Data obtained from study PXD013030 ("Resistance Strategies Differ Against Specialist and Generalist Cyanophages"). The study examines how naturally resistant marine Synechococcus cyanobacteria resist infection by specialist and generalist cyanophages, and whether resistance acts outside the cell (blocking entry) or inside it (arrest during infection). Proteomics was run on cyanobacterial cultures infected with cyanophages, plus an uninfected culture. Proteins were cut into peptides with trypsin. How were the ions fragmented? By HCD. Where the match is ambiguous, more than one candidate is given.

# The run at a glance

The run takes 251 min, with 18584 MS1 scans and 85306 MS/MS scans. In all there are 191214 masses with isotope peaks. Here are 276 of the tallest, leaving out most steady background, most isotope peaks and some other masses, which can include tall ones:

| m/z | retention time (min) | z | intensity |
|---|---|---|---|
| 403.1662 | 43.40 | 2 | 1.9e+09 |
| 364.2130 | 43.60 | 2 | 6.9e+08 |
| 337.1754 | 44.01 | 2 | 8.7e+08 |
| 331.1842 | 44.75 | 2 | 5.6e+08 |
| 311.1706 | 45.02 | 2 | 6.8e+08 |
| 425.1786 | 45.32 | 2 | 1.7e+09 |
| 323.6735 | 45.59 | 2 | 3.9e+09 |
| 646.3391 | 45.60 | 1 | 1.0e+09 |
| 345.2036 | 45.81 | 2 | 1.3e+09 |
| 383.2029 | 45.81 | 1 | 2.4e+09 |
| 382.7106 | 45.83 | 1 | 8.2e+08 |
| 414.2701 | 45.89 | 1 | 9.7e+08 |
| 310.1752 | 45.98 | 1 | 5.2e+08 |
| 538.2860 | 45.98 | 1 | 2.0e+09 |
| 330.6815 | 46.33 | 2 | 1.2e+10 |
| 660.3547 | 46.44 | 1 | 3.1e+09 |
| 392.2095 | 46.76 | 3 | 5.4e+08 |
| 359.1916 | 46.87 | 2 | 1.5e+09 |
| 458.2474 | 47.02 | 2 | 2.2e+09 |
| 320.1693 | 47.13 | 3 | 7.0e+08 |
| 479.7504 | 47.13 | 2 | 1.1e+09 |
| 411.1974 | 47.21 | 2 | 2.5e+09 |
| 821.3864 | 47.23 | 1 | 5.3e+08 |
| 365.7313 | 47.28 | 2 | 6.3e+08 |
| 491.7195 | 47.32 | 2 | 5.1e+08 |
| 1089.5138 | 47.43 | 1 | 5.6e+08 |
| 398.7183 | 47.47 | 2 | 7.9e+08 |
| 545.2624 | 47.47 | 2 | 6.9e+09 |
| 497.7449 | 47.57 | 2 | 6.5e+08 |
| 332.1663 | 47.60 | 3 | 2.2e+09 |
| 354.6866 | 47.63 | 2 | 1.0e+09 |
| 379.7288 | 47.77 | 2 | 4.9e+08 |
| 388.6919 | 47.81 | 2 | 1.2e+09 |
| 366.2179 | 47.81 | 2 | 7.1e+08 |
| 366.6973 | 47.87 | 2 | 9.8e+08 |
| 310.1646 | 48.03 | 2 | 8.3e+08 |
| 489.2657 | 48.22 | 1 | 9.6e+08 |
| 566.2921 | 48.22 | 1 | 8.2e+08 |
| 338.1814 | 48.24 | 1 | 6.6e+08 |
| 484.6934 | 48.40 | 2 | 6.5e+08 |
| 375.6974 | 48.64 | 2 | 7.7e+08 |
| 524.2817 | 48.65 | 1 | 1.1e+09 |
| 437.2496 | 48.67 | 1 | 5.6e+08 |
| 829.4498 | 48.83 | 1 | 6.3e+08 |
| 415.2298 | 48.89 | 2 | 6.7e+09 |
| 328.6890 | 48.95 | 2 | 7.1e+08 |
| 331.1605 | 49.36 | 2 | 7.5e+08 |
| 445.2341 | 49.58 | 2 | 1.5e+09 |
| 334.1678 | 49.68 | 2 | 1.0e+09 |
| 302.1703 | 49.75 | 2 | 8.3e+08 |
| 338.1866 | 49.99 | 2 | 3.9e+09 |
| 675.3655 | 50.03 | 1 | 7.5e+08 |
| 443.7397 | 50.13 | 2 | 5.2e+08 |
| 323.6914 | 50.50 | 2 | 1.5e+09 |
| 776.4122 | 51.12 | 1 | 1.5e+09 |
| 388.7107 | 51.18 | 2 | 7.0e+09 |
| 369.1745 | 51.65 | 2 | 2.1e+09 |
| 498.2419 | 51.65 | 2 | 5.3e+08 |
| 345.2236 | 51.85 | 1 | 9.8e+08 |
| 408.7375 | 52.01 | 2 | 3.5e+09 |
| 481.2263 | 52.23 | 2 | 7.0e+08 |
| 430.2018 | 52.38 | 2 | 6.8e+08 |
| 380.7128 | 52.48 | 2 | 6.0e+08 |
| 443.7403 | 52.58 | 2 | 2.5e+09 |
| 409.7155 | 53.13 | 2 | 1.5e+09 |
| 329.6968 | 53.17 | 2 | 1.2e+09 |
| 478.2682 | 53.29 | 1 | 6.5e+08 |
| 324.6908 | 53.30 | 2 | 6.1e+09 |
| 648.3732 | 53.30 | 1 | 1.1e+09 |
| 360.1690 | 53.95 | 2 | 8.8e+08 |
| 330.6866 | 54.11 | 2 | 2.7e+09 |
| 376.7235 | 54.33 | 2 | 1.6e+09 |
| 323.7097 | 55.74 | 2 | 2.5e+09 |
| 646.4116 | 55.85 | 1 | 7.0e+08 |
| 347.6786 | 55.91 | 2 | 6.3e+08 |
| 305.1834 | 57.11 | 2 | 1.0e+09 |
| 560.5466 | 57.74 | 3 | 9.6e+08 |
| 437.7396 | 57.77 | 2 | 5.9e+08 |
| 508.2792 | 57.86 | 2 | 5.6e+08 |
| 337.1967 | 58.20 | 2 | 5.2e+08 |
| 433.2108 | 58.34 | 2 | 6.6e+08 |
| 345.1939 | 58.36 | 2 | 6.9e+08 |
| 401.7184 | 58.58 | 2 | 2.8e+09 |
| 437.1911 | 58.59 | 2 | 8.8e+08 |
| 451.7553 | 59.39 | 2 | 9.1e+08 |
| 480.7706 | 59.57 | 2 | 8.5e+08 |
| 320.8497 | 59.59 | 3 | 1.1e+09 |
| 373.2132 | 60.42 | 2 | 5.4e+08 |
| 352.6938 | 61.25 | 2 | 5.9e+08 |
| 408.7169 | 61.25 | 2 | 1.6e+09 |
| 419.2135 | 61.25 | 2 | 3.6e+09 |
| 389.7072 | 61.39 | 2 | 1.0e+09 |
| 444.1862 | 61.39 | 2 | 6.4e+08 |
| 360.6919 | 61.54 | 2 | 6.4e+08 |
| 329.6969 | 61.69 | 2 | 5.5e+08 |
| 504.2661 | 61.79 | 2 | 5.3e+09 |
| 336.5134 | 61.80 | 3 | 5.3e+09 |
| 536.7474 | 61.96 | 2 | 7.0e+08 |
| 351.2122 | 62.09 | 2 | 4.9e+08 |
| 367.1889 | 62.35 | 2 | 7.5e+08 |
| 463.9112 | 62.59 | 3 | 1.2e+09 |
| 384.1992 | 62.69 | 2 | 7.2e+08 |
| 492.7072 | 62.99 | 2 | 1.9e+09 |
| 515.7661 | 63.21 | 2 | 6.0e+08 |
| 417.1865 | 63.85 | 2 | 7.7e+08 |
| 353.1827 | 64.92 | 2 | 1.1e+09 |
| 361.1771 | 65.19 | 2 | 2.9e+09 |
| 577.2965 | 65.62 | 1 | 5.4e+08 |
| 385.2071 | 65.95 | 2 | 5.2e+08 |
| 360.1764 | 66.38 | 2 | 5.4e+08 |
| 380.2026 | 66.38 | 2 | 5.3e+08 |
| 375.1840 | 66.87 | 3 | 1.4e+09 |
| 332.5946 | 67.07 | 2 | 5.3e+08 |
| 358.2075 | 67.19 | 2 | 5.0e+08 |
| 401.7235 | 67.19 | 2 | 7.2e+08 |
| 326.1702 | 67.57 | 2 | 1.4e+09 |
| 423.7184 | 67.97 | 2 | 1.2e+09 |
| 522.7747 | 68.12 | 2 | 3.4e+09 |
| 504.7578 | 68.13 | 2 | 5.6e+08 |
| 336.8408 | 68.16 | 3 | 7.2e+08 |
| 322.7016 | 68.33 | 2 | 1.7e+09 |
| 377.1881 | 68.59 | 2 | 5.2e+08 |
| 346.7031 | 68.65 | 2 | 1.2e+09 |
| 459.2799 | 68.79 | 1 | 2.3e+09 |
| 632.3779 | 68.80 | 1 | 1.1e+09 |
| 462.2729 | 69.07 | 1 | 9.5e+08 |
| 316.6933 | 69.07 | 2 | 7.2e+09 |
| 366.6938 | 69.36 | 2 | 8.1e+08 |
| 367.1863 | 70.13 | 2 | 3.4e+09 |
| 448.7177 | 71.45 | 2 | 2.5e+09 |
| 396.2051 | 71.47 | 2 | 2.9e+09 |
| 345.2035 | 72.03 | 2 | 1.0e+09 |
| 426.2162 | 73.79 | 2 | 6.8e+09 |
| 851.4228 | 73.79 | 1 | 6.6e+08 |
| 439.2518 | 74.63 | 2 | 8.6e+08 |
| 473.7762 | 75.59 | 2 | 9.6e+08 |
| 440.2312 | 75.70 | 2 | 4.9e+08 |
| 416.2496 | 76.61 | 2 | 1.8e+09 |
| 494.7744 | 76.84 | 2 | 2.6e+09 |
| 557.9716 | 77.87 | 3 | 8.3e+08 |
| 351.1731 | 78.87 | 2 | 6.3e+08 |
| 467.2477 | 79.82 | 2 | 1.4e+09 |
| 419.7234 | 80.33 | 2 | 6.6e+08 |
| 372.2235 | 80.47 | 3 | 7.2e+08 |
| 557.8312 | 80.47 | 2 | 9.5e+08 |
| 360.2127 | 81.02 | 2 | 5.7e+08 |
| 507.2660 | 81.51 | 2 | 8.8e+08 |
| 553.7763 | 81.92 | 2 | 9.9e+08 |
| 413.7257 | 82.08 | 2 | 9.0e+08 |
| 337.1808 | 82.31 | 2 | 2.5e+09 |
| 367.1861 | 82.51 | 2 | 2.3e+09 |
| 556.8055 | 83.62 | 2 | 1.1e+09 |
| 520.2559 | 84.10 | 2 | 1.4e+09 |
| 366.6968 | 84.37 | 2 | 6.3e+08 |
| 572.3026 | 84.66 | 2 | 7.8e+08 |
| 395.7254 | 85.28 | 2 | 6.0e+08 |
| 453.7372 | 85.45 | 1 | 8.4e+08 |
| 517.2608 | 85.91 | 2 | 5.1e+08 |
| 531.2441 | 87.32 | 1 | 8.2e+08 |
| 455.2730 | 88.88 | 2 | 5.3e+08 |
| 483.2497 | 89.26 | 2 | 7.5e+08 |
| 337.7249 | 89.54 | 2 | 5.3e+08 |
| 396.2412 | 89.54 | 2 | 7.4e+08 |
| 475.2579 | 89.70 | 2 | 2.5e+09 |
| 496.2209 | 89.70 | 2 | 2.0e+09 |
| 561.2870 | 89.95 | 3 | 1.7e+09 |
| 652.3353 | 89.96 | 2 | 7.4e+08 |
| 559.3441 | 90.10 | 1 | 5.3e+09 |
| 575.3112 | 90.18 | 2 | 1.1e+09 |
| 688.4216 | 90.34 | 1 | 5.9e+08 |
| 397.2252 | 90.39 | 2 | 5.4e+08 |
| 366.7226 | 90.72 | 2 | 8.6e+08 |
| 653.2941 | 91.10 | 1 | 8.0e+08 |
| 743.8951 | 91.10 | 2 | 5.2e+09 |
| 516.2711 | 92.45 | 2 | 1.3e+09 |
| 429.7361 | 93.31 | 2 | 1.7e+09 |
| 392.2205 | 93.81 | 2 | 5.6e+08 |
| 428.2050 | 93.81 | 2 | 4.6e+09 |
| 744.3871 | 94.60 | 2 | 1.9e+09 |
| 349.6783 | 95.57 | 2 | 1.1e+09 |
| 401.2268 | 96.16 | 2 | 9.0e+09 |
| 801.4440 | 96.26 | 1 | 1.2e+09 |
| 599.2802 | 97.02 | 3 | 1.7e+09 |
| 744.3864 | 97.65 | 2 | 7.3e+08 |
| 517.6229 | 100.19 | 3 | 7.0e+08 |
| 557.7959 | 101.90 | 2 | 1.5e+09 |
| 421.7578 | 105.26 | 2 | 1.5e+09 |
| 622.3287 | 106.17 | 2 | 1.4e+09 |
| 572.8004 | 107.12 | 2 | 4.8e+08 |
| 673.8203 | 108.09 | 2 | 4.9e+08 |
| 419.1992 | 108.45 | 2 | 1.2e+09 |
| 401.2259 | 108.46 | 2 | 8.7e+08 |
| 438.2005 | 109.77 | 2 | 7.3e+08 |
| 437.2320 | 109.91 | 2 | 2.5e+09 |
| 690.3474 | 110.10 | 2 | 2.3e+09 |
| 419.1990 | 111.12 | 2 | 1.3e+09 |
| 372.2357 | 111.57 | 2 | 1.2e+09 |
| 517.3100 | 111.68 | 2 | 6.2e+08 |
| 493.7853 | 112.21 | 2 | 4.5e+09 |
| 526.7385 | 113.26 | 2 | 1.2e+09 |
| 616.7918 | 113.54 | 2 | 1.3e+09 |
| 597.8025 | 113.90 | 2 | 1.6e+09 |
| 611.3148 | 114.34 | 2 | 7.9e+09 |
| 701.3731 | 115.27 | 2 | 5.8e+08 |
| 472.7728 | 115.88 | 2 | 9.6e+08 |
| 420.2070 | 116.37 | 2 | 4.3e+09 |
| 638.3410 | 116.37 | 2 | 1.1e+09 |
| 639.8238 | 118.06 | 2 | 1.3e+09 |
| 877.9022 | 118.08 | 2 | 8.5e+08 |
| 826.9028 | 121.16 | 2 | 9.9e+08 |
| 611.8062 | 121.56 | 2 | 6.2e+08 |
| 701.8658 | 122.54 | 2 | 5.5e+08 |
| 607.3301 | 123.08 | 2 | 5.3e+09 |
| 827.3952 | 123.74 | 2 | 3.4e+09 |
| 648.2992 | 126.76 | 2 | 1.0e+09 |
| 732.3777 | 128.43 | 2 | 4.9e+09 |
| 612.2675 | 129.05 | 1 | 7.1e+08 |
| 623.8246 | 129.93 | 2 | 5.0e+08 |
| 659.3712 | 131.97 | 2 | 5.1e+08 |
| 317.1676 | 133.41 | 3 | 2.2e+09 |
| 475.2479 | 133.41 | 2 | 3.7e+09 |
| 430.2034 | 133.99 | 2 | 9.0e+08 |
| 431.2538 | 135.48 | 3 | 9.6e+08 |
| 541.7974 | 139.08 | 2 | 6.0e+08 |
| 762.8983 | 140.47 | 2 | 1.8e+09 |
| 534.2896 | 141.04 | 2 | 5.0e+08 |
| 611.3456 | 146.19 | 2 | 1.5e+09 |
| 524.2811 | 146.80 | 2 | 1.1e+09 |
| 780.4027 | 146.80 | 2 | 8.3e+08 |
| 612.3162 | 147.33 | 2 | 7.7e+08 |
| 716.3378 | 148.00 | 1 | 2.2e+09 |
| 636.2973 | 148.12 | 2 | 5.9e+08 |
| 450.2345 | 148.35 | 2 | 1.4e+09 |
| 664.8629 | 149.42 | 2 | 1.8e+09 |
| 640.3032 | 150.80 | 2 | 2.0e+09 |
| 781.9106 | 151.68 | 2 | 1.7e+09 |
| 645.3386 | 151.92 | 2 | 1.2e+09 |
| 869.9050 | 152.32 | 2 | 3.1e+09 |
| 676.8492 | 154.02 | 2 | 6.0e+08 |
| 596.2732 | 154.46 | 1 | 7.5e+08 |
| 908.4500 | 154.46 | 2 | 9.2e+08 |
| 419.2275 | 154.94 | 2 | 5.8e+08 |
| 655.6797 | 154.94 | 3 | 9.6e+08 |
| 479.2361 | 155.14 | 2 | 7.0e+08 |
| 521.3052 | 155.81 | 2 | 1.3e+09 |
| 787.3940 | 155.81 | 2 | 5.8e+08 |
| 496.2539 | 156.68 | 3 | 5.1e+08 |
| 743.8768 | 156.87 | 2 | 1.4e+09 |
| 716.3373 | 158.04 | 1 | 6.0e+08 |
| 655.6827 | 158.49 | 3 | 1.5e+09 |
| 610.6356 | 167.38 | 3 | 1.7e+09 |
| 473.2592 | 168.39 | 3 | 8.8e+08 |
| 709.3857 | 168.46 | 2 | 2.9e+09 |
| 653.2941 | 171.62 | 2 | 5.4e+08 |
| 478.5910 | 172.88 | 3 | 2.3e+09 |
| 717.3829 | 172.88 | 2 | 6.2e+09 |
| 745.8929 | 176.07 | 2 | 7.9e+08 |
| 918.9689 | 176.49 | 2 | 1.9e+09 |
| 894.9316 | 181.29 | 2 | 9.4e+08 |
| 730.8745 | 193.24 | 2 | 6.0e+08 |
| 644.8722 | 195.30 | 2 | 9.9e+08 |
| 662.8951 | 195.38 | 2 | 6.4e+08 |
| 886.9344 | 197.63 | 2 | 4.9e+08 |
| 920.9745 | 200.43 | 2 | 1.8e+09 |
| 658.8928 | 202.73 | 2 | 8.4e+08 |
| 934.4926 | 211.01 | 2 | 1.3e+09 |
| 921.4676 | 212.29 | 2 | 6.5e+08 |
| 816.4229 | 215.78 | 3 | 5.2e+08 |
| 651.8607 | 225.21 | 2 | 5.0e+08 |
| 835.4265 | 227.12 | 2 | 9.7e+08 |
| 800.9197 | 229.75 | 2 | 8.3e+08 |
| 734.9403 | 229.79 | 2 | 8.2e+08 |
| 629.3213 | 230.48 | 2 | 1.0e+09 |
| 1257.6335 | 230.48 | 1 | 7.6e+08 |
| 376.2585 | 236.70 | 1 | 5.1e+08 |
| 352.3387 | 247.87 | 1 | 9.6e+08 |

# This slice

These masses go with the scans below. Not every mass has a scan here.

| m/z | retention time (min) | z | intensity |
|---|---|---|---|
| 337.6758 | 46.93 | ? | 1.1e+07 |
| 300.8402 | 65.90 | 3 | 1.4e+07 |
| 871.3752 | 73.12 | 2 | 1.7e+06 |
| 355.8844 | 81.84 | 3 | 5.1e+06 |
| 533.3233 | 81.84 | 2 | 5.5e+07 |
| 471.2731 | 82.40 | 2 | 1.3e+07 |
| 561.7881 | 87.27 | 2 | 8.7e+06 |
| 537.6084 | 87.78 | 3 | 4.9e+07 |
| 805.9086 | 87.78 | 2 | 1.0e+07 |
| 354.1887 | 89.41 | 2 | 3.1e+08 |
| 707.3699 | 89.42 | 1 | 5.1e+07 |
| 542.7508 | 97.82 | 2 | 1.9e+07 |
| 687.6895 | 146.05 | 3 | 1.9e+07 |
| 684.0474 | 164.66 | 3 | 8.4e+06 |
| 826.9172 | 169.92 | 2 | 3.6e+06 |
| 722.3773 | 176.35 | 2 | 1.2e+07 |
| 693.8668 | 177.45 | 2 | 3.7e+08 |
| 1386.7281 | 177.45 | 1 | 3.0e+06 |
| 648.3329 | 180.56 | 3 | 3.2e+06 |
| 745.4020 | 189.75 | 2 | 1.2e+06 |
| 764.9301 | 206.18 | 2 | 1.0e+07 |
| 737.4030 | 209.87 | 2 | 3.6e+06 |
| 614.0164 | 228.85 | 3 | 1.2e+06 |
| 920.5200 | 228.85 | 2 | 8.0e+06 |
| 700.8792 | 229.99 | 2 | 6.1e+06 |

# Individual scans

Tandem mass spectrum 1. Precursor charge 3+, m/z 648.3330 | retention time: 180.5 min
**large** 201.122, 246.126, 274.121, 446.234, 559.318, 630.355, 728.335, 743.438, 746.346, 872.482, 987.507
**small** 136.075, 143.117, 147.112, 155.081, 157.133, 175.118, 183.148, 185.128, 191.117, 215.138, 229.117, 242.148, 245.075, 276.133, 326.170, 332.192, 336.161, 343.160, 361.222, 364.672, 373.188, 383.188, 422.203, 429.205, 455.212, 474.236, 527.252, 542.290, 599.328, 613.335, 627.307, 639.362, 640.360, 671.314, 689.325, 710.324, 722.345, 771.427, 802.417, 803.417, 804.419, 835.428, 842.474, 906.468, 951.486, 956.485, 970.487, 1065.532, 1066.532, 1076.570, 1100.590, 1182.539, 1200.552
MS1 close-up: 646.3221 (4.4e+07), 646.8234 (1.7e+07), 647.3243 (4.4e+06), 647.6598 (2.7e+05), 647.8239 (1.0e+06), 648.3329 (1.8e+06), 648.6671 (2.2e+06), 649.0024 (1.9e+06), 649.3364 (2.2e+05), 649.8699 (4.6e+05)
Call: C[+57.0215]LVTGGTGPLDELAINGQK - 99%
Annotated peaks: {"y1": 147.11, "y3": 332.19, "y4": 446.23, "y5": 559.32, "y6": 630.36, "y7": 743.44, "y8": 872.48, "y9": 987.51, "y10": 1100.59, "y11²⁺": 599.33, "b2": 274.12, "b3": 373.19, "b4": 474.24, "b7": 689.33, "b8": 746.35, "b10": 956.49, "b12": 1200.55, "y4-NH3": 429.21, "y5-NH3": 542.29, "y9-NH3": 970.49, "b7-H2O": 671.31, "b8-H2O": 728.34, "b12-H2O": 1182.54, "a2": 246.13, "internal-GP": 155.08, "internal-LA-CO": 157.13, "internal-LA": 185.13, "internal-VT": 201.12, "internal-LD": 229.12, "internal-DE": 245.08, "internal-PLD": 326.17, "internal-GPLD": 383.19, "internal-PLDE": 455.21}

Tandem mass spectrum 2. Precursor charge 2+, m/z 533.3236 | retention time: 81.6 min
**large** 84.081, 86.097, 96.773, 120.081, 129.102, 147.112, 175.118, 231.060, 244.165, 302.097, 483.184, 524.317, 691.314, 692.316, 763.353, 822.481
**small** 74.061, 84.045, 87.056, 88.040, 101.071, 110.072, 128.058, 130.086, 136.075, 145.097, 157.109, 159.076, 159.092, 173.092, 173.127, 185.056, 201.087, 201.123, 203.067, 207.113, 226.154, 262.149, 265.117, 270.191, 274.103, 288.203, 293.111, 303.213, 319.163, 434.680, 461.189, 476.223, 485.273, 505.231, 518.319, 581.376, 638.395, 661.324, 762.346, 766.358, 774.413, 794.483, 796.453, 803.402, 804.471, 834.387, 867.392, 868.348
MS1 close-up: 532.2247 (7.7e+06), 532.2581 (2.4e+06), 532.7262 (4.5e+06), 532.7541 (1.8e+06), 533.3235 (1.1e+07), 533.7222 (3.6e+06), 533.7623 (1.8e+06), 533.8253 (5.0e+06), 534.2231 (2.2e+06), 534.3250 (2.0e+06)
Call: RIPLTGPSPK - 99%
Annotated peaks: {"y1": 147.11, "y2": 244.17, "y5": 485.27, "y8": 796.45, "b2": 270.19, "b5": 581.38, "b6": 638.40, "b8": 822.48, "y1-H2O": 129.10, "y1-NH3": 130.09, "y2-H2O": 226.15, "b8-H2O": 804.47, "a8": 794.48, "p-H2O²⁺": 524.32, "immonium T": 74.06, "immonium K-NH3": 84.08, "immonium L/I": 86.10}

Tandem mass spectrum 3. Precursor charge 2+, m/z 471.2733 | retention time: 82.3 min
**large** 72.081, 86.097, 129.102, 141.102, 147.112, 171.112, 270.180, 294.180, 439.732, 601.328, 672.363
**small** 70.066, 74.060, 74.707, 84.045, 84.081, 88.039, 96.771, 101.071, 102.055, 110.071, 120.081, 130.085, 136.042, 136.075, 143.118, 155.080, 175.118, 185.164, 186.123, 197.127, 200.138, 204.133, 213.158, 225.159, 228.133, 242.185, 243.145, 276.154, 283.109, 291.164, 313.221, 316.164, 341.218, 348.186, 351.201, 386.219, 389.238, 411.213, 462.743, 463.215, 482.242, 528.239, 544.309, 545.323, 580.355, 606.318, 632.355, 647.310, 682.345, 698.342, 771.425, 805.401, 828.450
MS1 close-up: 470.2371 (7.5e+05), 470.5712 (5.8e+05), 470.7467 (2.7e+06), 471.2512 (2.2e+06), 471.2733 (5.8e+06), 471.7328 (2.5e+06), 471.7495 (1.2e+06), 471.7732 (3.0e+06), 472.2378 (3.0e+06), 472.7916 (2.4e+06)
Call: LGVAGPVGSGK - 99%
Annotated peaks: {"y1": 147.11, "y2": 204.13, "y3": 291.16, "y4": 348.19, "y6": 544.31, "y7": 601.33, "y8": 672.36, "y9": 771.43, "y9²⁺": 386.22, "y10": 828.45, "b2": 171.11, "b3": 270.18, "b4": 341.22, "y1-H2O": 129.10, "y1-NH3": 130.09, "y2-H2O": 186.12, "a2": 143.12, "a3": 242.19, "a4": 313.22, "internal-GP": 155.08, "internal-PV": 197.13, "internal-GVA": 228.13, "immonium P": 70.07, "immonium V": 72.08, "immonium K-NH3": 84.08, "immonium L/I": 86.10}

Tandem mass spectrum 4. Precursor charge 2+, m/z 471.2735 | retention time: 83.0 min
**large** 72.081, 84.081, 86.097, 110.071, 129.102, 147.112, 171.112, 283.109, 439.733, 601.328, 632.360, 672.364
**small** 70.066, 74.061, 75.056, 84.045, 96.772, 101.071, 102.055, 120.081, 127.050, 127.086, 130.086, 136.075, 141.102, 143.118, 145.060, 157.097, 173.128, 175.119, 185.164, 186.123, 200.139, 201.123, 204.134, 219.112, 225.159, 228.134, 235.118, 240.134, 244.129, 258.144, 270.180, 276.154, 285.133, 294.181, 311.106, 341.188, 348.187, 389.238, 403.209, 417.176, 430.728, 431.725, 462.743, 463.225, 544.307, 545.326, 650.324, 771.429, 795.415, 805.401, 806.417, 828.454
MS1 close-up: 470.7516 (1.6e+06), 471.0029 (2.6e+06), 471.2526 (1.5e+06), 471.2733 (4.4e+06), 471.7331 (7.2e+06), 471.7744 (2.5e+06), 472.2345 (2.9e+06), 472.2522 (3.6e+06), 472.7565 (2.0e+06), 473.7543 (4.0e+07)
The same precursor as scan 3. The peaks in common include scan 3's y1, y2, y4, y6, y7, y8, y9 and y10.
Call: LGVAGPVGSGK - 99%
Annotated peaks: {"y1": 147.11, "y2": 204.13, "y4": 348.19, "y6": 544.31, "y7": 601.33, "y8": 672.36, "y9": 771.43, "y10": 828.45, "b2": 171.11, "b3": 270.18, "y1-H2O": 129.10, "y1-NH3": 130.09, "y2-H2O": 186.12, "a2": 143.12, "internal-GS-H2O": 127.05, "internal-GS": 145.06, "internal-GV": 157.10, "internal-GVA": 228.13, "internal-VGS": 244.13, "immonium P": 70.07, "immonium V": 72.08, "immonium K-NH3": 84.08, "immonium L/I": 86.10}

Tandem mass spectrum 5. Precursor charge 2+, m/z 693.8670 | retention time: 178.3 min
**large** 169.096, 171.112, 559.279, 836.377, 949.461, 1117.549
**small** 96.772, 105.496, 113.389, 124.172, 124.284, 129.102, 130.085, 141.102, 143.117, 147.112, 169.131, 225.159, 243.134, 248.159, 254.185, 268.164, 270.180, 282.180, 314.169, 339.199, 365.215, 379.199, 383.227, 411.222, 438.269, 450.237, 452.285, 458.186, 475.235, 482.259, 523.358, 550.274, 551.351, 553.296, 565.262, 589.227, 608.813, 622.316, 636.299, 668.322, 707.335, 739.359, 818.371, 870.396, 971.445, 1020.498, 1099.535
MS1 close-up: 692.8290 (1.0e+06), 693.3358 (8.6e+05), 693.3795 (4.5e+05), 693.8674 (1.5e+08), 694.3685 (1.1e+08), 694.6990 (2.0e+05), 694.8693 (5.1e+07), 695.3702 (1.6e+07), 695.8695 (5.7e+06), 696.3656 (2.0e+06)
Call: GLVPAIEAADAMTK - 99%
Annotated peaks: {"y1": 147.11, "y2": 248.16, "y3": 379.20, "y4": 450.24, "y5": 565.26, "y6": 636.30, "y7": 707.34, "y8": 836.38, "y9": 949.46, "y9²⁺": 475.24, "y10": 1020.50, "y11": 1117.55, "y11²⁺": 559.28, "y12²⁺": 608.81, "b2": 171.11, "b3": 270.18, "b5": 438.27, "b6": 551.35, "y1-H2O": 129.10, "y1-NH3": 130.09, "y8-H2O": 818.37, "y11-H2O": 1099.54, "y11-H2O²⁺": 550.27, "a2": 143.12, "a6": 523.36, "internal-PA-CO": 141.10, "internal-PA": 169.10, "internal-IE": 243.13, "internal-VPA": 268.16, "internal-PAI": 282.18, "internal-AIE": 314.17, "internal-PAIE": 411.22, "internal-PAIEA": 482.26, "internal-PAIEAA": 553.30}

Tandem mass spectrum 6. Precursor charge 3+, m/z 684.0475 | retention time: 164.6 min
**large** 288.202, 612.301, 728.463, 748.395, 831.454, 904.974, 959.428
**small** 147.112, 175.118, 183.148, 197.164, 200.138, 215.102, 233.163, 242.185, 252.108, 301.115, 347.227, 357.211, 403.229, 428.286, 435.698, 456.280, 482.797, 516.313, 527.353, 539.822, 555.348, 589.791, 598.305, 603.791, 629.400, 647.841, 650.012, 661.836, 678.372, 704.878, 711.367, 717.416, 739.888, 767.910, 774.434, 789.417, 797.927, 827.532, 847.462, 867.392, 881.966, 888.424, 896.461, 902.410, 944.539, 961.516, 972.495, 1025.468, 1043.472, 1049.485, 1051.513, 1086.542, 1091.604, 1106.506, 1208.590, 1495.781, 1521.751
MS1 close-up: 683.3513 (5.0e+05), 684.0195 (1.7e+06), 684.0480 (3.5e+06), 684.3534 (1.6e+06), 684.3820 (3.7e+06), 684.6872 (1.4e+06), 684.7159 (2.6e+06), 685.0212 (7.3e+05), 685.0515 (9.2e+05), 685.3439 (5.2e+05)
Call: KIDVVSGGTDNHVVLLDLR - 99%
Annotated peaks: {"y1": 175.12, "y2": 288.20, "y3": 403.23, "y4": 516.31, "y5": 629.40, "y6": 728.46, "y7": 827.53, "y8²⁺": 482.80, "y9²⁺": 539.82, "y13²⁺": 704.88, "y14": 1495.78, "y14²⁺": 748.40, "y15²⁺": 797.93, "y16²⁺": 847.46, "y17²⁺": 904.97, "y18²⁺": 961.52, "b2": 242.19, "b3": 357.21, "b4": 456.28, "b5": 555.35, "b10": 972.50, "b11": 1086.54, "b12²⁺": 612.30, "b13²⁺": 661.84, "b14²⁺": 711.37, "b15²⁺": 767.91, "b17²⁺": 881.97, "y14-NH3²⁺": 739.89, "y15-NH3²⁺": 789.42, "y17-NH3²⁺": 896.46, "b12-NH3²⁺": 603.79, "a4": 428.29, "a5": 527.35, "p-NH3³⁺": 678.37, "internal-DV": 215.10, "internal-NH": 252.11}

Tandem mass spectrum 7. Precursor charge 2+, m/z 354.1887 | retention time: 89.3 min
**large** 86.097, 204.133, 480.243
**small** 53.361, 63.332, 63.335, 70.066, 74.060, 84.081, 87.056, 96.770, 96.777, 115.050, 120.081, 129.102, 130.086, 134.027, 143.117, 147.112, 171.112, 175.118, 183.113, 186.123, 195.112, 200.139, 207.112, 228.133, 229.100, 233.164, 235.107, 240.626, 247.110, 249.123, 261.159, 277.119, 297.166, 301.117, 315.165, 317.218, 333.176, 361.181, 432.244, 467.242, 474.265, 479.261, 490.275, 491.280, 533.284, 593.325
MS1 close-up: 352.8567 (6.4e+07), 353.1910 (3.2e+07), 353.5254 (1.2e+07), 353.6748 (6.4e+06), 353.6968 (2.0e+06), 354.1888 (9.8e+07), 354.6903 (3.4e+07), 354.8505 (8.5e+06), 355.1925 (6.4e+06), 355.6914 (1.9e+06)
Call: GGLFEGK - 98%
Annotated peaks: {"y1": 147.11, "y2": 204.13, "y3": 333.18, "y4": 480.24, "y4²⁺": 240.63, "y5": 593.33, "y5²⁺": 297.17, "b2": 115.05, "b3": 228.13, "y1-H2O": 129.10, "y1-NH3": 130.09, "y2-H2O": 186.12, "y3-H2O": 315.17, "a2": 87.06, "a3": 200.14, "internal-GL-CO": 143.12, "internal-GL": 171.11, "internal-LF-CO": 233.16, "internal-FE-CO": 249.12, "internal-LF": 261.16, "internal-FE": 277.12, "immonium K-NH3": 84.08, "immonium L/I": 86.10, "immonium F": 120.08}

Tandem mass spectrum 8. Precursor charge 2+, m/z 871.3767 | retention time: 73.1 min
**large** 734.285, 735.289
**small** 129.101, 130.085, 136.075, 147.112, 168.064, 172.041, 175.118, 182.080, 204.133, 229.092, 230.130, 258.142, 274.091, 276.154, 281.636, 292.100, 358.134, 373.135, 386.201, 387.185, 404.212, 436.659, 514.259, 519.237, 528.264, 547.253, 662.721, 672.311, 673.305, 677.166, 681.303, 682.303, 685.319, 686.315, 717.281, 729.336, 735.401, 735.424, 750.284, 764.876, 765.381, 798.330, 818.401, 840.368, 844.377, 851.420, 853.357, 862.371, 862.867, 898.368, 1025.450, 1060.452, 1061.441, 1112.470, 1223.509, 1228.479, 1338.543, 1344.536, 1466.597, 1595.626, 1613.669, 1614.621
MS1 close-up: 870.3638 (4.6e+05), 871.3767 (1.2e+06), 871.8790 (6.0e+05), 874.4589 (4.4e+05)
Call: RELDNTDSEYDQEK - 99%
Annotated peaks: {"y1": 147.11, "y2": 276.15, "y3": 404.21, "y4": 519.24, "y5": 682.30, "y7": 898.37, "y10": 1228.48, "b4": 514.26, "b7": 844.38, "b9": 1060.45, "b10": 1223.51, "b11": 1338.54, "b12": 1466.60, "b13": 1595.63, "b13²⁺": 798.33, "y1-H2O": 129.10, "y1-NH3": 130.09, "y2-H2O": 258.14, "y3-H2O": 386.20, "y3-NH3": 387.19, "p-H2O²⁺": 862.37, "p-NH3²⁺": 862.87, "internal-DQE": 373.14, "immonium Y": 136.08}

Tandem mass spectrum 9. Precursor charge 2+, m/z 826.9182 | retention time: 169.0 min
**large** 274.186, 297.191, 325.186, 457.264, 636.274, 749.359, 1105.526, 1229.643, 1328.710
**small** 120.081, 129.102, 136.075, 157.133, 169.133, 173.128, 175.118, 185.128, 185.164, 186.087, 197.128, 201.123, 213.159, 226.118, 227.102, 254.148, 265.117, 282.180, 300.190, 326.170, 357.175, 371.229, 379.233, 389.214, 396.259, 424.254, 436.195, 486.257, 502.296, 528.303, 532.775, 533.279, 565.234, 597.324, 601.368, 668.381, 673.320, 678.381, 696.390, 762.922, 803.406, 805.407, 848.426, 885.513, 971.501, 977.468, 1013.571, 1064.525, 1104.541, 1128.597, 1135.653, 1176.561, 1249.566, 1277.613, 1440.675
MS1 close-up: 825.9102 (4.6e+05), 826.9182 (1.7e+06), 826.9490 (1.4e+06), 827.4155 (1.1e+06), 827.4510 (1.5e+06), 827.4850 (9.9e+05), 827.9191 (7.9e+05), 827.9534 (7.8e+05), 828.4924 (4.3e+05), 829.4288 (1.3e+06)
Call: IVYTAQEVLAETC[+57.0215]R - 99%
Annotated peaks: {"y1": 175.12, "y3": 436.20, "y4": 565.23, "y5": 636.27, "y6": 749.36, "y7": 848.43, "y8": 977.47, "y9": 1105.53, "y10": 1176.56, "y11": 1277.61, "y12": 1440.68, "b2": 213.16, "b7": 805.41, "a2": 185.16, "internal-QEV": 357.18, "immonium Y": 136.08}
Probably co-isolated: AGPVVTDQGNLVLDVR/2 at m/z 826.95, with b3 226.12, y2 274.19, b4 325.19, y3 389.21, b5 424.25, y4 502.30, y5 601.37, y8 885.51, y9 1013.57, y10 1128.60, y11 1229.64, y12 1328.71

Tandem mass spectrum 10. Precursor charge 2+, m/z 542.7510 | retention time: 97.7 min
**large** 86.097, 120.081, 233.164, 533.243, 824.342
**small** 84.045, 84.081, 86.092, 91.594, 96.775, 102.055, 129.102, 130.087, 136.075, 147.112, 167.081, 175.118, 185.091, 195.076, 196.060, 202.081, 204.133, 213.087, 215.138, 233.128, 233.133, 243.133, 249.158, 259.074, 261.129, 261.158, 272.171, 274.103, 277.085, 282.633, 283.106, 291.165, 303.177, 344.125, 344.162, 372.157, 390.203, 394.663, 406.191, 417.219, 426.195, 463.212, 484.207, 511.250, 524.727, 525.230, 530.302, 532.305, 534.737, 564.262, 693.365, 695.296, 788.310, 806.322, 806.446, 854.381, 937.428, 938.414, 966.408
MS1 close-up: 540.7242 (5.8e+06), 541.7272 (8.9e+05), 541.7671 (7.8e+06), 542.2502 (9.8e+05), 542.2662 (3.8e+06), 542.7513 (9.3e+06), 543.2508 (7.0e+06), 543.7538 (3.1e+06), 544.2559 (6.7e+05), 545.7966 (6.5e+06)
Call: none found

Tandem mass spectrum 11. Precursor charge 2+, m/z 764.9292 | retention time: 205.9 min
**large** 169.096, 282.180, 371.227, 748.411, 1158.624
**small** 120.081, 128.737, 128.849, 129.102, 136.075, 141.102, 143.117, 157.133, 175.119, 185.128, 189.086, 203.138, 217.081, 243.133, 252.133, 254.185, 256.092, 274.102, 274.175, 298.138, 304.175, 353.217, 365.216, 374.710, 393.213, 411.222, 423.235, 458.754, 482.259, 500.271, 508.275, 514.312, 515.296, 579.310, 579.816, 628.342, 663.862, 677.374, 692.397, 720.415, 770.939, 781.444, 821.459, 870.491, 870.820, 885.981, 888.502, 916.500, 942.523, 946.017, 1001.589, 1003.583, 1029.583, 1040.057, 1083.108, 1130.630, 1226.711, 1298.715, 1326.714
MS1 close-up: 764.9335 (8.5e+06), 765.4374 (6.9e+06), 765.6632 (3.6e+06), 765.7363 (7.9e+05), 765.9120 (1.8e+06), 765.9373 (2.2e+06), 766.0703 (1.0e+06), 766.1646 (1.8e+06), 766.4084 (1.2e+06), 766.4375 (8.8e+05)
Call: RFPLYAPALEPALA - 99%
Annotated peaks: {"y2": 203.14, "y3": 274.18, "y4": 371.23, "y5": 500.27, "y8": 781.44, "b2": 304.18, "b4": 514.31, "b5": 677.37, "b6": 748.41, "b7²⁺": 423.24, "b8": 916.50, "b8²⁺": 458.75, "b9": 1029.58, "b9²⁺": 515.30, "b10": 1158.62, "b10²⁺": 579.82, "b11²⁺": 628.34, "b12": 1326.71, "b12²⁺": 663.86, "y2-H2O": 185.13, "y4-H2O": 353.22, "y5-H2O": 482.26, "a6": 720.42, "a8": 888.50, "a9": 1001.59, "a10": 1130.63, "a12": 1298.72, "internal-AP-CO": 141.10, "internal-AP": 169.10, "internal-LE": 243.13, "internal-PAL": 282.18, "internal-EPA": 298.14, "internal-PALE": 411.22, "internal-PALEP": 508.28, "internal-PALEPA": 579.31, "immonium F": 120.08, "immonium Y": 136.08}

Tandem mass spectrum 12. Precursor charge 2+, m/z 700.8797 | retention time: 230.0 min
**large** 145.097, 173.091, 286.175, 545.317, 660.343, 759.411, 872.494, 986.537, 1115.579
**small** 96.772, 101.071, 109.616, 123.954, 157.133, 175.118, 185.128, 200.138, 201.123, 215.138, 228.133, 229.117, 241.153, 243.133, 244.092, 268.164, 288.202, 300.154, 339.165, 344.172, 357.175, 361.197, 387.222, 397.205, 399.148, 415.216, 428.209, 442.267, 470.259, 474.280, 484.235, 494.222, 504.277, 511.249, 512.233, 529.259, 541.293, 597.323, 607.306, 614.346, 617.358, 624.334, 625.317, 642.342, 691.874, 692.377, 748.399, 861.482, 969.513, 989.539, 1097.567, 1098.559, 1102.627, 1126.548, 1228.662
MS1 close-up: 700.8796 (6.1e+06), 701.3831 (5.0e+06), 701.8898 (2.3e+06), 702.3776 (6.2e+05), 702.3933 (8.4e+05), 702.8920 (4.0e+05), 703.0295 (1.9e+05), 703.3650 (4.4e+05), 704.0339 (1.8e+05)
Call: TALENLVDAIWR - 99%
Annotated peaks: {"y1": 175.12, "y2": 361.20, "y3": 474.28, "y4": 545.32, "y5": 660.34, "y6": 759.41, "y7": 872.49, "y8": 986.54, "y9": 1115.58, "y10": 1228.66, "b2": 173.09, "b3": 286.18, "b4": 415.22, "b5": 529.26, "b6": 642.34, "y2-NH3": 344.17, "y8-NH3": 969.51, "y9-H2O": 1097.57, "y9-NH3": 1098.56, "b3-H2O": 268.16, "b4-H2O": 397.21, "b5-H2O": 511.25, "b5-NH3": 512.23, "b6-H2O": 624.33, "b6-NH3": 625.32, "a2": 145.10, "a4": 387.22, "a6": 614.35, "p-H2O²⁺": 691.87, "internal-AL-CO": 157.13, "internal-AL": 185.13, "internal-NL-CO": 200.14, "internal-LE-CO": 215.14, "internal-NL": 228.13, "internal-LE": 243.13, "internal-EN": 244.09, "internal-DAI": 300.15, "internal-LEN-H2O": 339.17, "internal-LEN": 357.18, "internal-ALEN": 428.21, "internal-LENL": 470.26, "p-H2O²⁺ iso1": 692.38}

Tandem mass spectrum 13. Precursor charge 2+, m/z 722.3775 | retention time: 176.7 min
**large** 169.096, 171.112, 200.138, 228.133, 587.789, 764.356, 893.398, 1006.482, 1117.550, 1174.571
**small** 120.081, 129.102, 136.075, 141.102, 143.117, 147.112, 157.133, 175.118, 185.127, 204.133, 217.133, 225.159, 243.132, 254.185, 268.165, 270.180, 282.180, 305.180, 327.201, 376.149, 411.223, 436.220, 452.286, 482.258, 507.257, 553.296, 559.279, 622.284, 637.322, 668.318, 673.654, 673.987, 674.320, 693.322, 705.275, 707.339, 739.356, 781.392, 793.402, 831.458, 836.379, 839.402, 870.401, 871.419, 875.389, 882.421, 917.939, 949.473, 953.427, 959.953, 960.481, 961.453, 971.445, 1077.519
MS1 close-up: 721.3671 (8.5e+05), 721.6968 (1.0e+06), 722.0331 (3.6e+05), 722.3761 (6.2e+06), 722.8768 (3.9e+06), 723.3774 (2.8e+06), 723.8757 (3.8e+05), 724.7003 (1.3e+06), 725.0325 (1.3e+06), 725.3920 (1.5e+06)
Relative to scan 5, the neutral mass is about 57.02 Da heavier. Shared peaks include scan 5's b2 and b3. Moved by the same mass: scan 5's y1 to 204.13, y2 to 305.18, y3 to 436.22, y4 to 507.26, y5 to 622.28.
Call: GLVPAIEAADAMTK[+57.0215] - 50%; GLVPAIEAADAM[+57.0215]TK - 20%
Localization is not certain.
Annotated peaks under the best match: {"y1": 204.13, "y2": 305.18, "y3": 436.22, "y4": 507.26, "y5": 622.28, "y6": 693.32, "y7": 764.36, "y8": 893.40, "y9": 1006.48, "y10": 1077.52, "y11": 1174.57, "y11²⁺": 587.79, "y12²⁺": 637.32, "b2": 171.11, "b3": 270.18, "y8-H2O": 875.39, "a2": 143.12, "internal-PA-CO": 141.10, "internal-AI-CO": 157.13, "internal-PA": 169.10, "internal-AI": 185.13, "internal-IE": 243.13, "internal-VPA": 268.17, "internal-PAI": 282.18, "internal-PAIE": 411.22, "internal-PAIEA": 482.26, "internal-PAIEAA": 553.30}

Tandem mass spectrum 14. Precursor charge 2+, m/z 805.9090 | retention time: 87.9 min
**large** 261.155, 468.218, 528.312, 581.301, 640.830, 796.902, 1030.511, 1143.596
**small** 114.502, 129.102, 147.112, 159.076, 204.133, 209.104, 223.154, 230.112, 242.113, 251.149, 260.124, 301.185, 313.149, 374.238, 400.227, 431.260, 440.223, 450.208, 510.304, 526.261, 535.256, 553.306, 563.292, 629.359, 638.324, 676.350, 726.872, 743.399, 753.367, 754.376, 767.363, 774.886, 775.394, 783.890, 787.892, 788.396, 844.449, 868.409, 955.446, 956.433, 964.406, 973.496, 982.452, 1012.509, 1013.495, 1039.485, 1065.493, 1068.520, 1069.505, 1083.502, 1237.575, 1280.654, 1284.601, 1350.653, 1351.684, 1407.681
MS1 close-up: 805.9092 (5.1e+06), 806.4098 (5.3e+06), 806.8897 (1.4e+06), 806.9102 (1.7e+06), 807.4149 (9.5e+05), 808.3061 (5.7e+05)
Call: SATAHIGETNTPGLGGK - 99%
Annotated peaks: {"y1": 147.11, "y2": 204.13, "y3": 261.16, "y4": 374.24, "y5": 431.26, "y6": 528.31, "y7": 629.36, "y8": 743.40, "y9": 844.45, "y10": 973.50, "y11": 1030.51, "y12": 1143.60, "y13": 1280.65, "y13²⁺": 640.83, "y14": 1351.68, "y14²⁺": 676.35, "y15²⁺": 726.87, "b2": 159.08, "b3": 260.12, "b5": 468.22, "b6": 581.30, "b7": 638.32, "b8": 767.36, "b9": 868.41, "b10": 982.45, "b11": 1083.50, "b13": 1237.58, "b14": 1350.65, "b15": 1407.68, "y1-H2O": 129.10, "y11-H2O": 1012.51, "y11-NH3": 1013.50, "b3-H2O": 242.11, "b4-H2O": 313.15, "b5-H2O": 450.21, "b6-H2O": 563.29, "b11-H2O": 1065.49, "a5": 440.22, "a6": 553.31, "p-H2O²⁺": 796.90, "internal-AH": 209.10, "internal-HI-CO": 223.15, "internal-HI": 251.15}

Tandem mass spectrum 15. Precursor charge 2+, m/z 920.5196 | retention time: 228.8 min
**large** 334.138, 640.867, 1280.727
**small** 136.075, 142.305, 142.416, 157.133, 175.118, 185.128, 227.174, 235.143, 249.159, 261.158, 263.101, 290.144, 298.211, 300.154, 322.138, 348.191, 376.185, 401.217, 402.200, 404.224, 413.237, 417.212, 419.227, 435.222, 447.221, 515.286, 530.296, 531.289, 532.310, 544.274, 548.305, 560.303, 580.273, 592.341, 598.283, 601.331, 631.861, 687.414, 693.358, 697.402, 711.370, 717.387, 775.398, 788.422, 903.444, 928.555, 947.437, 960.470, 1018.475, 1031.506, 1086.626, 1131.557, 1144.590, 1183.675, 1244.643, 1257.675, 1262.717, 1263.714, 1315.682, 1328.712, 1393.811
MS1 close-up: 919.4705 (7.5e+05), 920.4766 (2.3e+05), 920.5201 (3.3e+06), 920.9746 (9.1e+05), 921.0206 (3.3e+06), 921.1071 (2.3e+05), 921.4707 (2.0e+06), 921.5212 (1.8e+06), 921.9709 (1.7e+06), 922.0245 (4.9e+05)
Call: FDAILPPGTGAILAVAASR - 99%
Annotated peaks: {"y1": 175.12, "y4": 404.22, "y7": 687.41, "y10": 928.56, "y12": 1086.63, "y13": 1183.68, "y13²⁺": 592.34, "y14": 1280.73, "y14²⁺": 640.87, "y15": 1393.81, "y15²⁺": 697.40, "b2": 263.10, "b3": 334.14, "b4": 447.22, "b5": 560.30, "y14-H2O": 1262.72, "y14-H2O²⁺": 631.86, "a4": 419.23, "a5": 532.31, "internal-AI-CO": 157.13, "internal-AI": 185.13, "internal-IL": 227.17, "internal-AIL": 298.21, "internal-DAI": 300.15, "internal-DAIL": 413.24, "y14-H2O iso1": 1263.71}

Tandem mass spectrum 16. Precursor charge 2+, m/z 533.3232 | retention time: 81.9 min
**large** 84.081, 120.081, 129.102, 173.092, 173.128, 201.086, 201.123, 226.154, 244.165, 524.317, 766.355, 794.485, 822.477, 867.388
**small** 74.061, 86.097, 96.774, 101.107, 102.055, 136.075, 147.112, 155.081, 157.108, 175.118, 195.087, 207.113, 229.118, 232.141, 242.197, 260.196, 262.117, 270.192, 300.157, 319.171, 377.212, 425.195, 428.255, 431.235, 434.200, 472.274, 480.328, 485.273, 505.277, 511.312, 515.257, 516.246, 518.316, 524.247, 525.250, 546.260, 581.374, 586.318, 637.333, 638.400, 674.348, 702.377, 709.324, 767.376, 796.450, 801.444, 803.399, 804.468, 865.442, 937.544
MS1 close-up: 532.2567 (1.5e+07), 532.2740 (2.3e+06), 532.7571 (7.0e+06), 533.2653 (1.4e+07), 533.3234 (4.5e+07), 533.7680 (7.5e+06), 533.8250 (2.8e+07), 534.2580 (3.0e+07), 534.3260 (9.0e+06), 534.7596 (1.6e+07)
Same precursor as scan 2 and at about the same time. Shared peaks include scan 2's b2, b5, b6, b8, y1, y2, y5 and y8.
Call: RIPLTGPSPK - 99%
Annotated peaks: {"y1": 147.11, "y2": 244.17, "y4": 428.26, "y5": 485.27, "y6": 586.32, "y8": 796.45, "b2": 270.19, "b4": 480.33, "b5": 581.37, "b6": 638.40, "b8": 822.48, "y1-H2O": 129.10, "y2-H2O": 226.15, "b8-H2O": 804.47, "a2": 242.20, "a8": 794.49, "p-H2O²⁺": 524.32, "immonium T": 74.06, "immonium K-NH3": 84.08, "immonium L/I": 86.10, "immonium K": 101.11}

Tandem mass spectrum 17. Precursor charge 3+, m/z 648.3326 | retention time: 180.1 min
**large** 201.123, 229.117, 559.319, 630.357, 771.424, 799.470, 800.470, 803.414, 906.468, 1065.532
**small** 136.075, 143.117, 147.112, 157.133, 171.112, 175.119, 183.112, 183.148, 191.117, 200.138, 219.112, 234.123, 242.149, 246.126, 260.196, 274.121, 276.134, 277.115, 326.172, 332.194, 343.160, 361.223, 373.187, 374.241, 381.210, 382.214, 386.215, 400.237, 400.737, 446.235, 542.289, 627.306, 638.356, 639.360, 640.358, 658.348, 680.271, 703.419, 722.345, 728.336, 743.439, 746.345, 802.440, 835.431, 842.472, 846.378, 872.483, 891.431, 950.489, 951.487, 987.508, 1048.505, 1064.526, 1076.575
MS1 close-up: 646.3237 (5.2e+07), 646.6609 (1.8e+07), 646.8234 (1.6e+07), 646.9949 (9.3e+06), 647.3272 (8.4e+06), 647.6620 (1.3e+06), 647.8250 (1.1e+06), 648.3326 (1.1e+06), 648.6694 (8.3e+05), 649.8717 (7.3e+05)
Same precursor as scan 1 and at about the same time. Recurring here: scan 1's y1, y3, y4, y5, y6, y7, y8 and y9.
Call: C[+57.0215]LVTGGTGPLDELAINGQK - 99%
Annotated peaks: {"y1": 147.11, "y3": 332.19, "y4": 446.24, "y5": 559.32, "y6": 630.36, "y7": 743.44, "y8": 872.48, "y9": 987.51, "y17²⁺": 835.43, "b2": 274.12, "b3": 373.19, "b8": 746.35, "y5-NH3": 542.29, "b8-H2O": 728.34, "a2": 246.13, "internal-PLD": 326.17}

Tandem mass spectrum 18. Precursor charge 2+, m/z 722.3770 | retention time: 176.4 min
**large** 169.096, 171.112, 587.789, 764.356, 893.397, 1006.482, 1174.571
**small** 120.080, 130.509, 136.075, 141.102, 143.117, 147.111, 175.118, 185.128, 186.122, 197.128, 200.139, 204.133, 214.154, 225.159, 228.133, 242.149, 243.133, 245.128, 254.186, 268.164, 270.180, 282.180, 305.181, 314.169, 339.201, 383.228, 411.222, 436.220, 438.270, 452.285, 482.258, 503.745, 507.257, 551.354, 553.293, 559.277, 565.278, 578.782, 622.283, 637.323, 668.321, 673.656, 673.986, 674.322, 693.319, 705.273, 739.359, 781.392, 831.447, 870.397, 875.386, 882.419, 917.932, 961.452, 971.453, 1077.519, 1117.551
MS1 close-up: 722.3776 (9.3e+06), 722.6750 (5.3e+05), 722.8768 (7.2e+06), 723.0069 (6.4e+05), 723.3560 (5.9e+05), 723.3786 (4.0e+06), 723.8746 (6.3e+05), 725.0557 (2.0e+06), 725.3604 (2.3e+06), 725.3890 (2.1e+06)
Relative to scan 5, this peptide measures about 57.02 Da heavier. Shared peaks include scan 5's b2, b3, b5 and b6. Shifted by that mass: that scan's y1 to 204.13, y2 to 305.18, y3 to 436.22, y4 to 507.26, y5 to 622.28.
Call: GLVPAIEAADAMTK[+57.0215] - 75%
Annotated peaks: {"y1": 204.13, "y2": 305.18, "y3": 436.22, "y4": 507.26, "y5": 622.28, "y6": 693.32, "y7": 764.36, "y8": 893.40, "y9": 1006.48, "y9²⁺": 503.75, "y10": 1077.52, "y11": 1174.57, "y11²⁺": 587.79, "y12²⁺": 637.32, "b2": 171.11, "b3": 270.18, "b5": 438.27, "b6": 551.35, "y1-H2O": 186.12, "y8-H2O": 875.39, "y11-H2O²⁺": 578.78, "a2": 143.12, "internal-PA-CO": 141.10, "internal-PA": 169.10, "internal-AI": 185.13, "internal-VP": 197.13, "internal-IE": 243.13, "internal-VPA": 268.16, "internal-PAI": 282.18, "internal-AIE": 314.17, "internal-PAIE": 411.22, "internal-PAIEA": 482.26, "internal-PAIEAA": 553.29}

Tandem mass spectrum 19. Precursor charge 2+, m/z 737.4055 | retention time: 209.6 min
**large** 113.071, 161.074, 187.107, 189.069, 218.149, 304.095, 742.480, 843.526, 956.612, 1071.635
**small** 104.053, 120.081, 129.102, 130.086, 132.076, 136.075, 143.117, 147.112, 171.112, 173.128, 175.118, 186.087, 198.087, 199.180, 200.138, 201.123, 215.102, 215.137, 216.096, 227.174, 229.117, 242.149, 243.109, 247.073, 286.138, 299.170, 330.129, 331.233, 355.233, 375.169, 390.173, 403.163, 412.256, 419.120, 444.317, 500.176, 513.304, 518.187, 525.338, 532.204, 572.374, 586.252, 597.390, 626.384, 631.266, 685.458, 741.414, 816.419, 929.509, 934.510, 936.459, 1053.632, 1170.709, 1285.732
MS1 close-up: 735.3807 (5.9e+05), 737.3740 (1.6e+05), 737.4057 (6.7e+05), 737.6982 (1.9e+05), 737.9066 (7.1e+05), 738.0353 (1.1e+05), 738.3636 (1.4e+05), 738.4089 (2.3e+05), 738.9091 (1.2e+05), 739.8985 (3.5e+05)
Call: GMDVDLTGLQLIAK - 90%
Annotated peaks: {"y1": 147.11, "y2": 218.15, "y3": 331.23, "y4": 444.32, "y5": 572.37, "y6": 685.46, "y7": 742.48, "y8": 843.53, "y9": 956.61, "y10": 1071.64, "y11": 1170.71, "y12": 1285.73, "b2": 189.07, "b3": 304.10, "b4": 403.16, "b5": 518.19, "y1-H2O": 129.10, "y1-NH3": 130.09, "y2-H2O": 200.14, "y2-NH3": 201.12, "y10-H2O": 1053.63, "b5-H2O": 500.18, "a2": 161.07, "a4": 375.17, "internal-GL-CO": 143.12, "internal-GL": 171.11, "internal-DV-CO": 187.11, "internal-LI-CO": 199.18, "internal-DV": 215.10, "internal-LT": 215.14, "internal-LI": 227.17, "internal-DL": 229.12, "internal-LQ": 242.15, "internal-MD": 247.07, "internal-GLQ": 299.17, "internal-DVD": 330.13, "internal-LQL": 355.23, "internal-GLQL": 412.26, "immonium M": 104.05}

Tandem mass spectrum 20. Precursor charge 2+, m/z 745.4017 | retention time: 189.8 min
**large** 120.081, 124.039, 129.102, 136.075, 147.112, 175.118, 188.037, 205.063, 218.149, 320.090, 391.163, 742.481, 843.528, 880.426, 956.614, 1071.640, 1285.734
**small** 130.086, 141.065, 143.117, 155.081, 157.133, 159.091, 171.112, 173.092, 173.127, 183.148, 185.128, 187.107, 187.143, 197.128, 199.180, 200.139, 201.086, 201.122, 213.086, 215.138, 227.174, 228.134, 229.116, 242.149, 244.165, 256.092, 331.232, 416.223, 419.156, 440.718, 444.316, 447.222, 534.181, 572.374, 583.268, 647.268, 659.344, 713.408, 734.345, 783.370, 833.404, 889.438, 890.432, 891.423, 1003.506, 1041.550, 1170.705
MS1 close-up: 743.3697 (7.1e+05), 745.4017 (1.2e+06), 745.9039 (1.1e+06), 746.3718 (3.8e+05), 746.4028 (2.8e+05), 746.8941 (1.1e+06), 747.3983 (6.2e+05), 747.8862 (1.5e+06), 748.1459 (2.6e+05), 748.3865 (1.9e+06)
Against scan 19, this peptide measures about 15.99 Da heavier. Recurring here: scan 19's y4, y5, y7, y8, y9, y10, y11 and y12. Shifted by that mass: that scan's b2 to 205.06, b3 to 320.09, b4 to 419.16, b5 to 534.18.
Call: GM[+15.9949]DVDLTGLQLIAK - 99%
Annotated peaks: {"y1": 147.11, "y2": 218.15, "y3": 331.23, "y4": 444.32, "y5": 572.37, "y7": 742.48, "y8": 843.53, "y9": 956.61, "y10": 1071.64, "y11": 1170.71, "y12": 1285.73, "b2": 205.06, "b3": 320.09, "b4": 419.16, "b5": 534.18, "b6": 647.27, "y1-H2O": 129.10, "y1-NH3": 130.09, "y2-H2O": 200.14, "y2-NH3": 201.12, "b2-CH4SO": 141.07, "b3-CH4SO": 256.09, "b6-CH4SO": 583.27, "a4": 391.16, "internal-GL-CO": 143.12, "internal-IA-CO": 157.13, "internal-GL": 171.11, "internal-IA": 185.13, "internal-LT-CO": 187.14, "internal-LT-H2O": 197.13, "internal-LI-CO": 199.18, "internal-LT": 215.14, "internal-LI": 227.17, "internal-DL": 229.12, "internal-LQ": 242.15}

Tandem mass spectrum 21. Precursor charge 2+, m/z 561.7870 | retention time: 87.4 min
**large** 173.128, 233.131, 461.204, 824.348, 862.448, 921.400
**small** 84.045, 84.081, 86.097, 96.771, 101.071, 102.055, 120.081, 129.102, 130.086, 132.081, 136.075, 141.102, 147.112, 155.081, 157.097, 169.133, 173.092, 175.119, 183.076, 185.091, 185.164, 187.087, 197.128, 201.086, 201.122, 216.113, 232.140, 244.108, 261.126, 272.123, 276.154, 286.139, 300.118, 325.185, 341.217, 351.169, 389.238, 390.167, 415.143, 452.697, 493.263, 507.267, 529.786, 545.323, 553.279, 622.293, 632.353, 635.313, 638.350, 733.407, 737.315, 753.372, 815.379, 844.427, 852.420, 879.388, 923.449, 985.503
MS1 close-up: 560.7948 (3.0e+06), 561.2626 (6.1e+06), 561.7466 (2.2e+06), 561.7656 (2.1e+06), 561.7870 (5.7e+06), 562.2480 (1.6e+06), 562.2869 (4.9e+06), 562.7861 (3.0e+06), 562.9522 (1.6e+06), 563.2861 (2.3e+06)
Call: M[+15.9949]IETSGVIEK - 99%
Annotated peaks: {"y1": 147.11, "y2": 276.15, "y3": 389.24, "y5": 545.32, "y6": 632.35, "y7": 733.41, "y8": 862.45, "b2": 261.13, "b3": 390.17, "y1-H2O": 129.10, "y1-NH3": 130.09, "b2-CH4SO": 197.13, "a2": 233.13, "p-CH4SO²⁺": 529.79, "p-NH3²⁺": 553.28, "immonium E-H2O": 84.05, "immonium K-NH3": 84.08, "immonium L/I": 86.10, "immonium E": 102.06}

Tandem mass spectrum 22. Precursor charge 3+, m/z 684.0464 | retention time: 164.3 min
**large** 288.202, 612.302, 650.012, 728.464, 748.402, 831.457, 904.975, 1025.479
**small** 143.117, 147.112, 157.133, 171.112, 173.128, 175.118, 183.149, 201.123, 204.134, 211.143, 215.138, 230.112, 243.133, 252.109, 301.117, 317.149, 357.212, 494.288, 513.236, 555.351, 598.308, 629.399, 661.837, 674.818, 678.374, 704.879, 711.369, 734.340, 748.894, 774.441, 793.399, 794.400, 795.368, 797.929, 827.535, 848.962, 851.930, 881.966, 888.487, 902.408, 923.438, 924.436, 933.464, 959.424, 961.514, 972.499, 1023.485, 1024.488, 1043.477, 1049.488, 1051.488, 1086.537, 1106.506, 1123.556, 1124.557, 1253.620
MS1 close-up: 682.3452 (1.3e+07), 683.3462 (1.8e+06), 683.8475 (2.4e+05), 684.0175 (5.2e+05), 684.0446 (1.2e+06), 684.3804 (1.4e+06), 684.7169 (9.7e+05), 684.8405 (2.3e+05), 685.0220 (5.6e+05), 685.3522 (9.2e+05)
The same precursor as scan 6 and at about the same time. Shared peaks include that scan's y5, y6, y7, y13²⁺, y14²⁺, y15²⁺, y17²⁺ and y18²⁺.
Call: KIDVVSGGTDNHVVLLDLR - 99%
Annotated peaks: {"y1": 175.12, "y2": 288.20, "y5": 629.40, "y6": 728.46, "y7": 827.54, "y13²⁺": 704.88, "y14²⁺": 748.40, "y15²⁺": 797.93, "y17²⁺": 904.98, "y18²⁺": 961.51, "b3": 357.21, "b5": 555.35, "b10": 972.50, "b11": 1086.54, "b12²⁺": 612.30, "b13²⁺": 661.84, "b14²⁺": 711.37, "b17²⁺": 881.97, "p-NH3³⁺": 678.37}

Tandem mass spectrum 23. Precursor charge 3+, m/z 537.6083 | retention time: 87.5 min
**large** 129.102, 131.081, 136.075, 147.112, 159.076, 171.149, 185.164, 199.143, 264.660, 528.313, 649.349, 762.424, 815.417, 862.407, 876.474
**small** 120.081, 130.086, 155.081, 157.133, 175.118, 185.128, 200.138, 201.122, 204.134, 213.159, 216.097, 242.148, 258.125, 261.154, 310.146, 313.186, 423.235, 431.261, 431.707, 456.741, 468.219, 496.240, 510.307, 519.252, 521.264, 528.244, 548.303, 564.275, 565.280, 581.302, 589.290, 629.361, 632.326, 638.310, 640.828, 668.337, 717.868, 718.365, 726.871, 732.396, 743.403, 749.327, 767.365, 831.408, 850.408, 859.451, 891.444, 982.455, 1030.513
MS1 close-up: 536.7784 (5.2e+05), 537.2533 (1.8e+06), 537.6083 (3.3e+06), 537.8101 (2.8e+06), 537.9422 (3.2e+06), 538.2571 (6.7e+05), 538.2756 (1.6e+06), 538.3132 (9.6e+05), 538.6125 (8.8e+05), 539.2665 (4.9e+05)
Same neutral mass as scan 14, at another charge and at about the same time. Recurring here: that scan's y3, y5, y6, y7, y8, y11, y13²⁺ and y15²⁺.
Call: SATAHIGETNTPGLGGK - 99%
Annotated peaks: {"y1": 147.11, "y2": 204.13, "y3": 261.15, "y3²⁺": 131.08, "y5": 431.26, "y6": 528.31, "y6²⁺": 264.66, "y7": 629.36, "y8": 743.40, "y11": 1030.51, "y13²⁺": 640.83, "y15²⁺": 726.87, "b2": 159.08, "b5": 468.22, "b6": 581.30, "b8": 767.37, "b10": 982.46, "y1-H2O": 129.10, "y1-NH3": 130.09, "y15-H2O²⁺": 717.87, "y15-NH3²⁺": 718.37, "b9-H2O": 850.41, "internal-TAHI": 423.24}

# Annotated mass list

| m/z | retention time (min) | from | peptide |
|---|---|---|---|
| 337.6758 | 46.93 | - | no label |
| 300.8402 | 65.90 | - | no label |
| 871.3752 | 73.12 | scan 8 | RELDNTDSEYDQEK |
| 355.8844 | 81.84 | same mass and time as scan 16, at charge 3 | RIPLTGPSPK |
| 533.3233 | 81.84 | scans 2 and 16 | RIPLTGPSPK |
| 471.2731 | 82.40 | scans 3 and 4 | LGVAGPVGSGK |
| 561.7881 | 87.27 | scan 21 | M[+15.9949]IETSGVIEK |
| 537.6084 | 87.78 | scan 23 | SATAHIGETNTPGLGGK |
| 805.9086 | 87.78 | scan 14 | SATAHIGETNTPGLGGK |
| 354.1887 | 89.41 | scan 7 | GGLFEGK |
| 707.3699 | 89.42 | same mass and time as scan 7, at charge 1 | GGLFEGK |
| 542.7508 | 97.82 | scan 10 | no label |
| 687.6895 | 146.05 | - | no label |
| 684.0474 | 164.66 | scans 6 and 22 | KIDVVSGGTDNHVVLLDLR |
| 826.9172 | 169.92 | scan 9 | IVYTAQEVLAETC[+57.0215]R |
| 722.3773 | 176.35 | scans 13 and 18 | GLVPAIEAADAMTK[+57.0215] (uncertain) |
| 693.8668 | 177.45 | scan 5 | GLVPAIEAADAMTK |
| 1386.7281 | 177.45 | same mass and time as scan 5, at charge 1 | GLVPAIEAADAMTK |
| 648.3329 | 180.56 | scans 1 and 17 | C[+57.0215]LVTGGTGPLDELAINGQK |
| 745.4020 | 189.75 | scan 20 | GM[+15.9949]DVDLTGLQLIAK |
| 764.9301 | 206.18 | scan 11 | RFPLYAPALEPALA |
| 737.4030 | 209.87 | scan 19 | GMDVDLTGLQLIAK |
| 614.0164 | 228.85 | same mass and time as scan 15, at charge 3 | FDAILPPGTGAILAVAASR |
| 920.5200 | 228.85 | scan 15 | FDAILPPGTGAILAVAASR |
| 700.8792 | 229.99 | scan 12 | TALENLVDAIWR |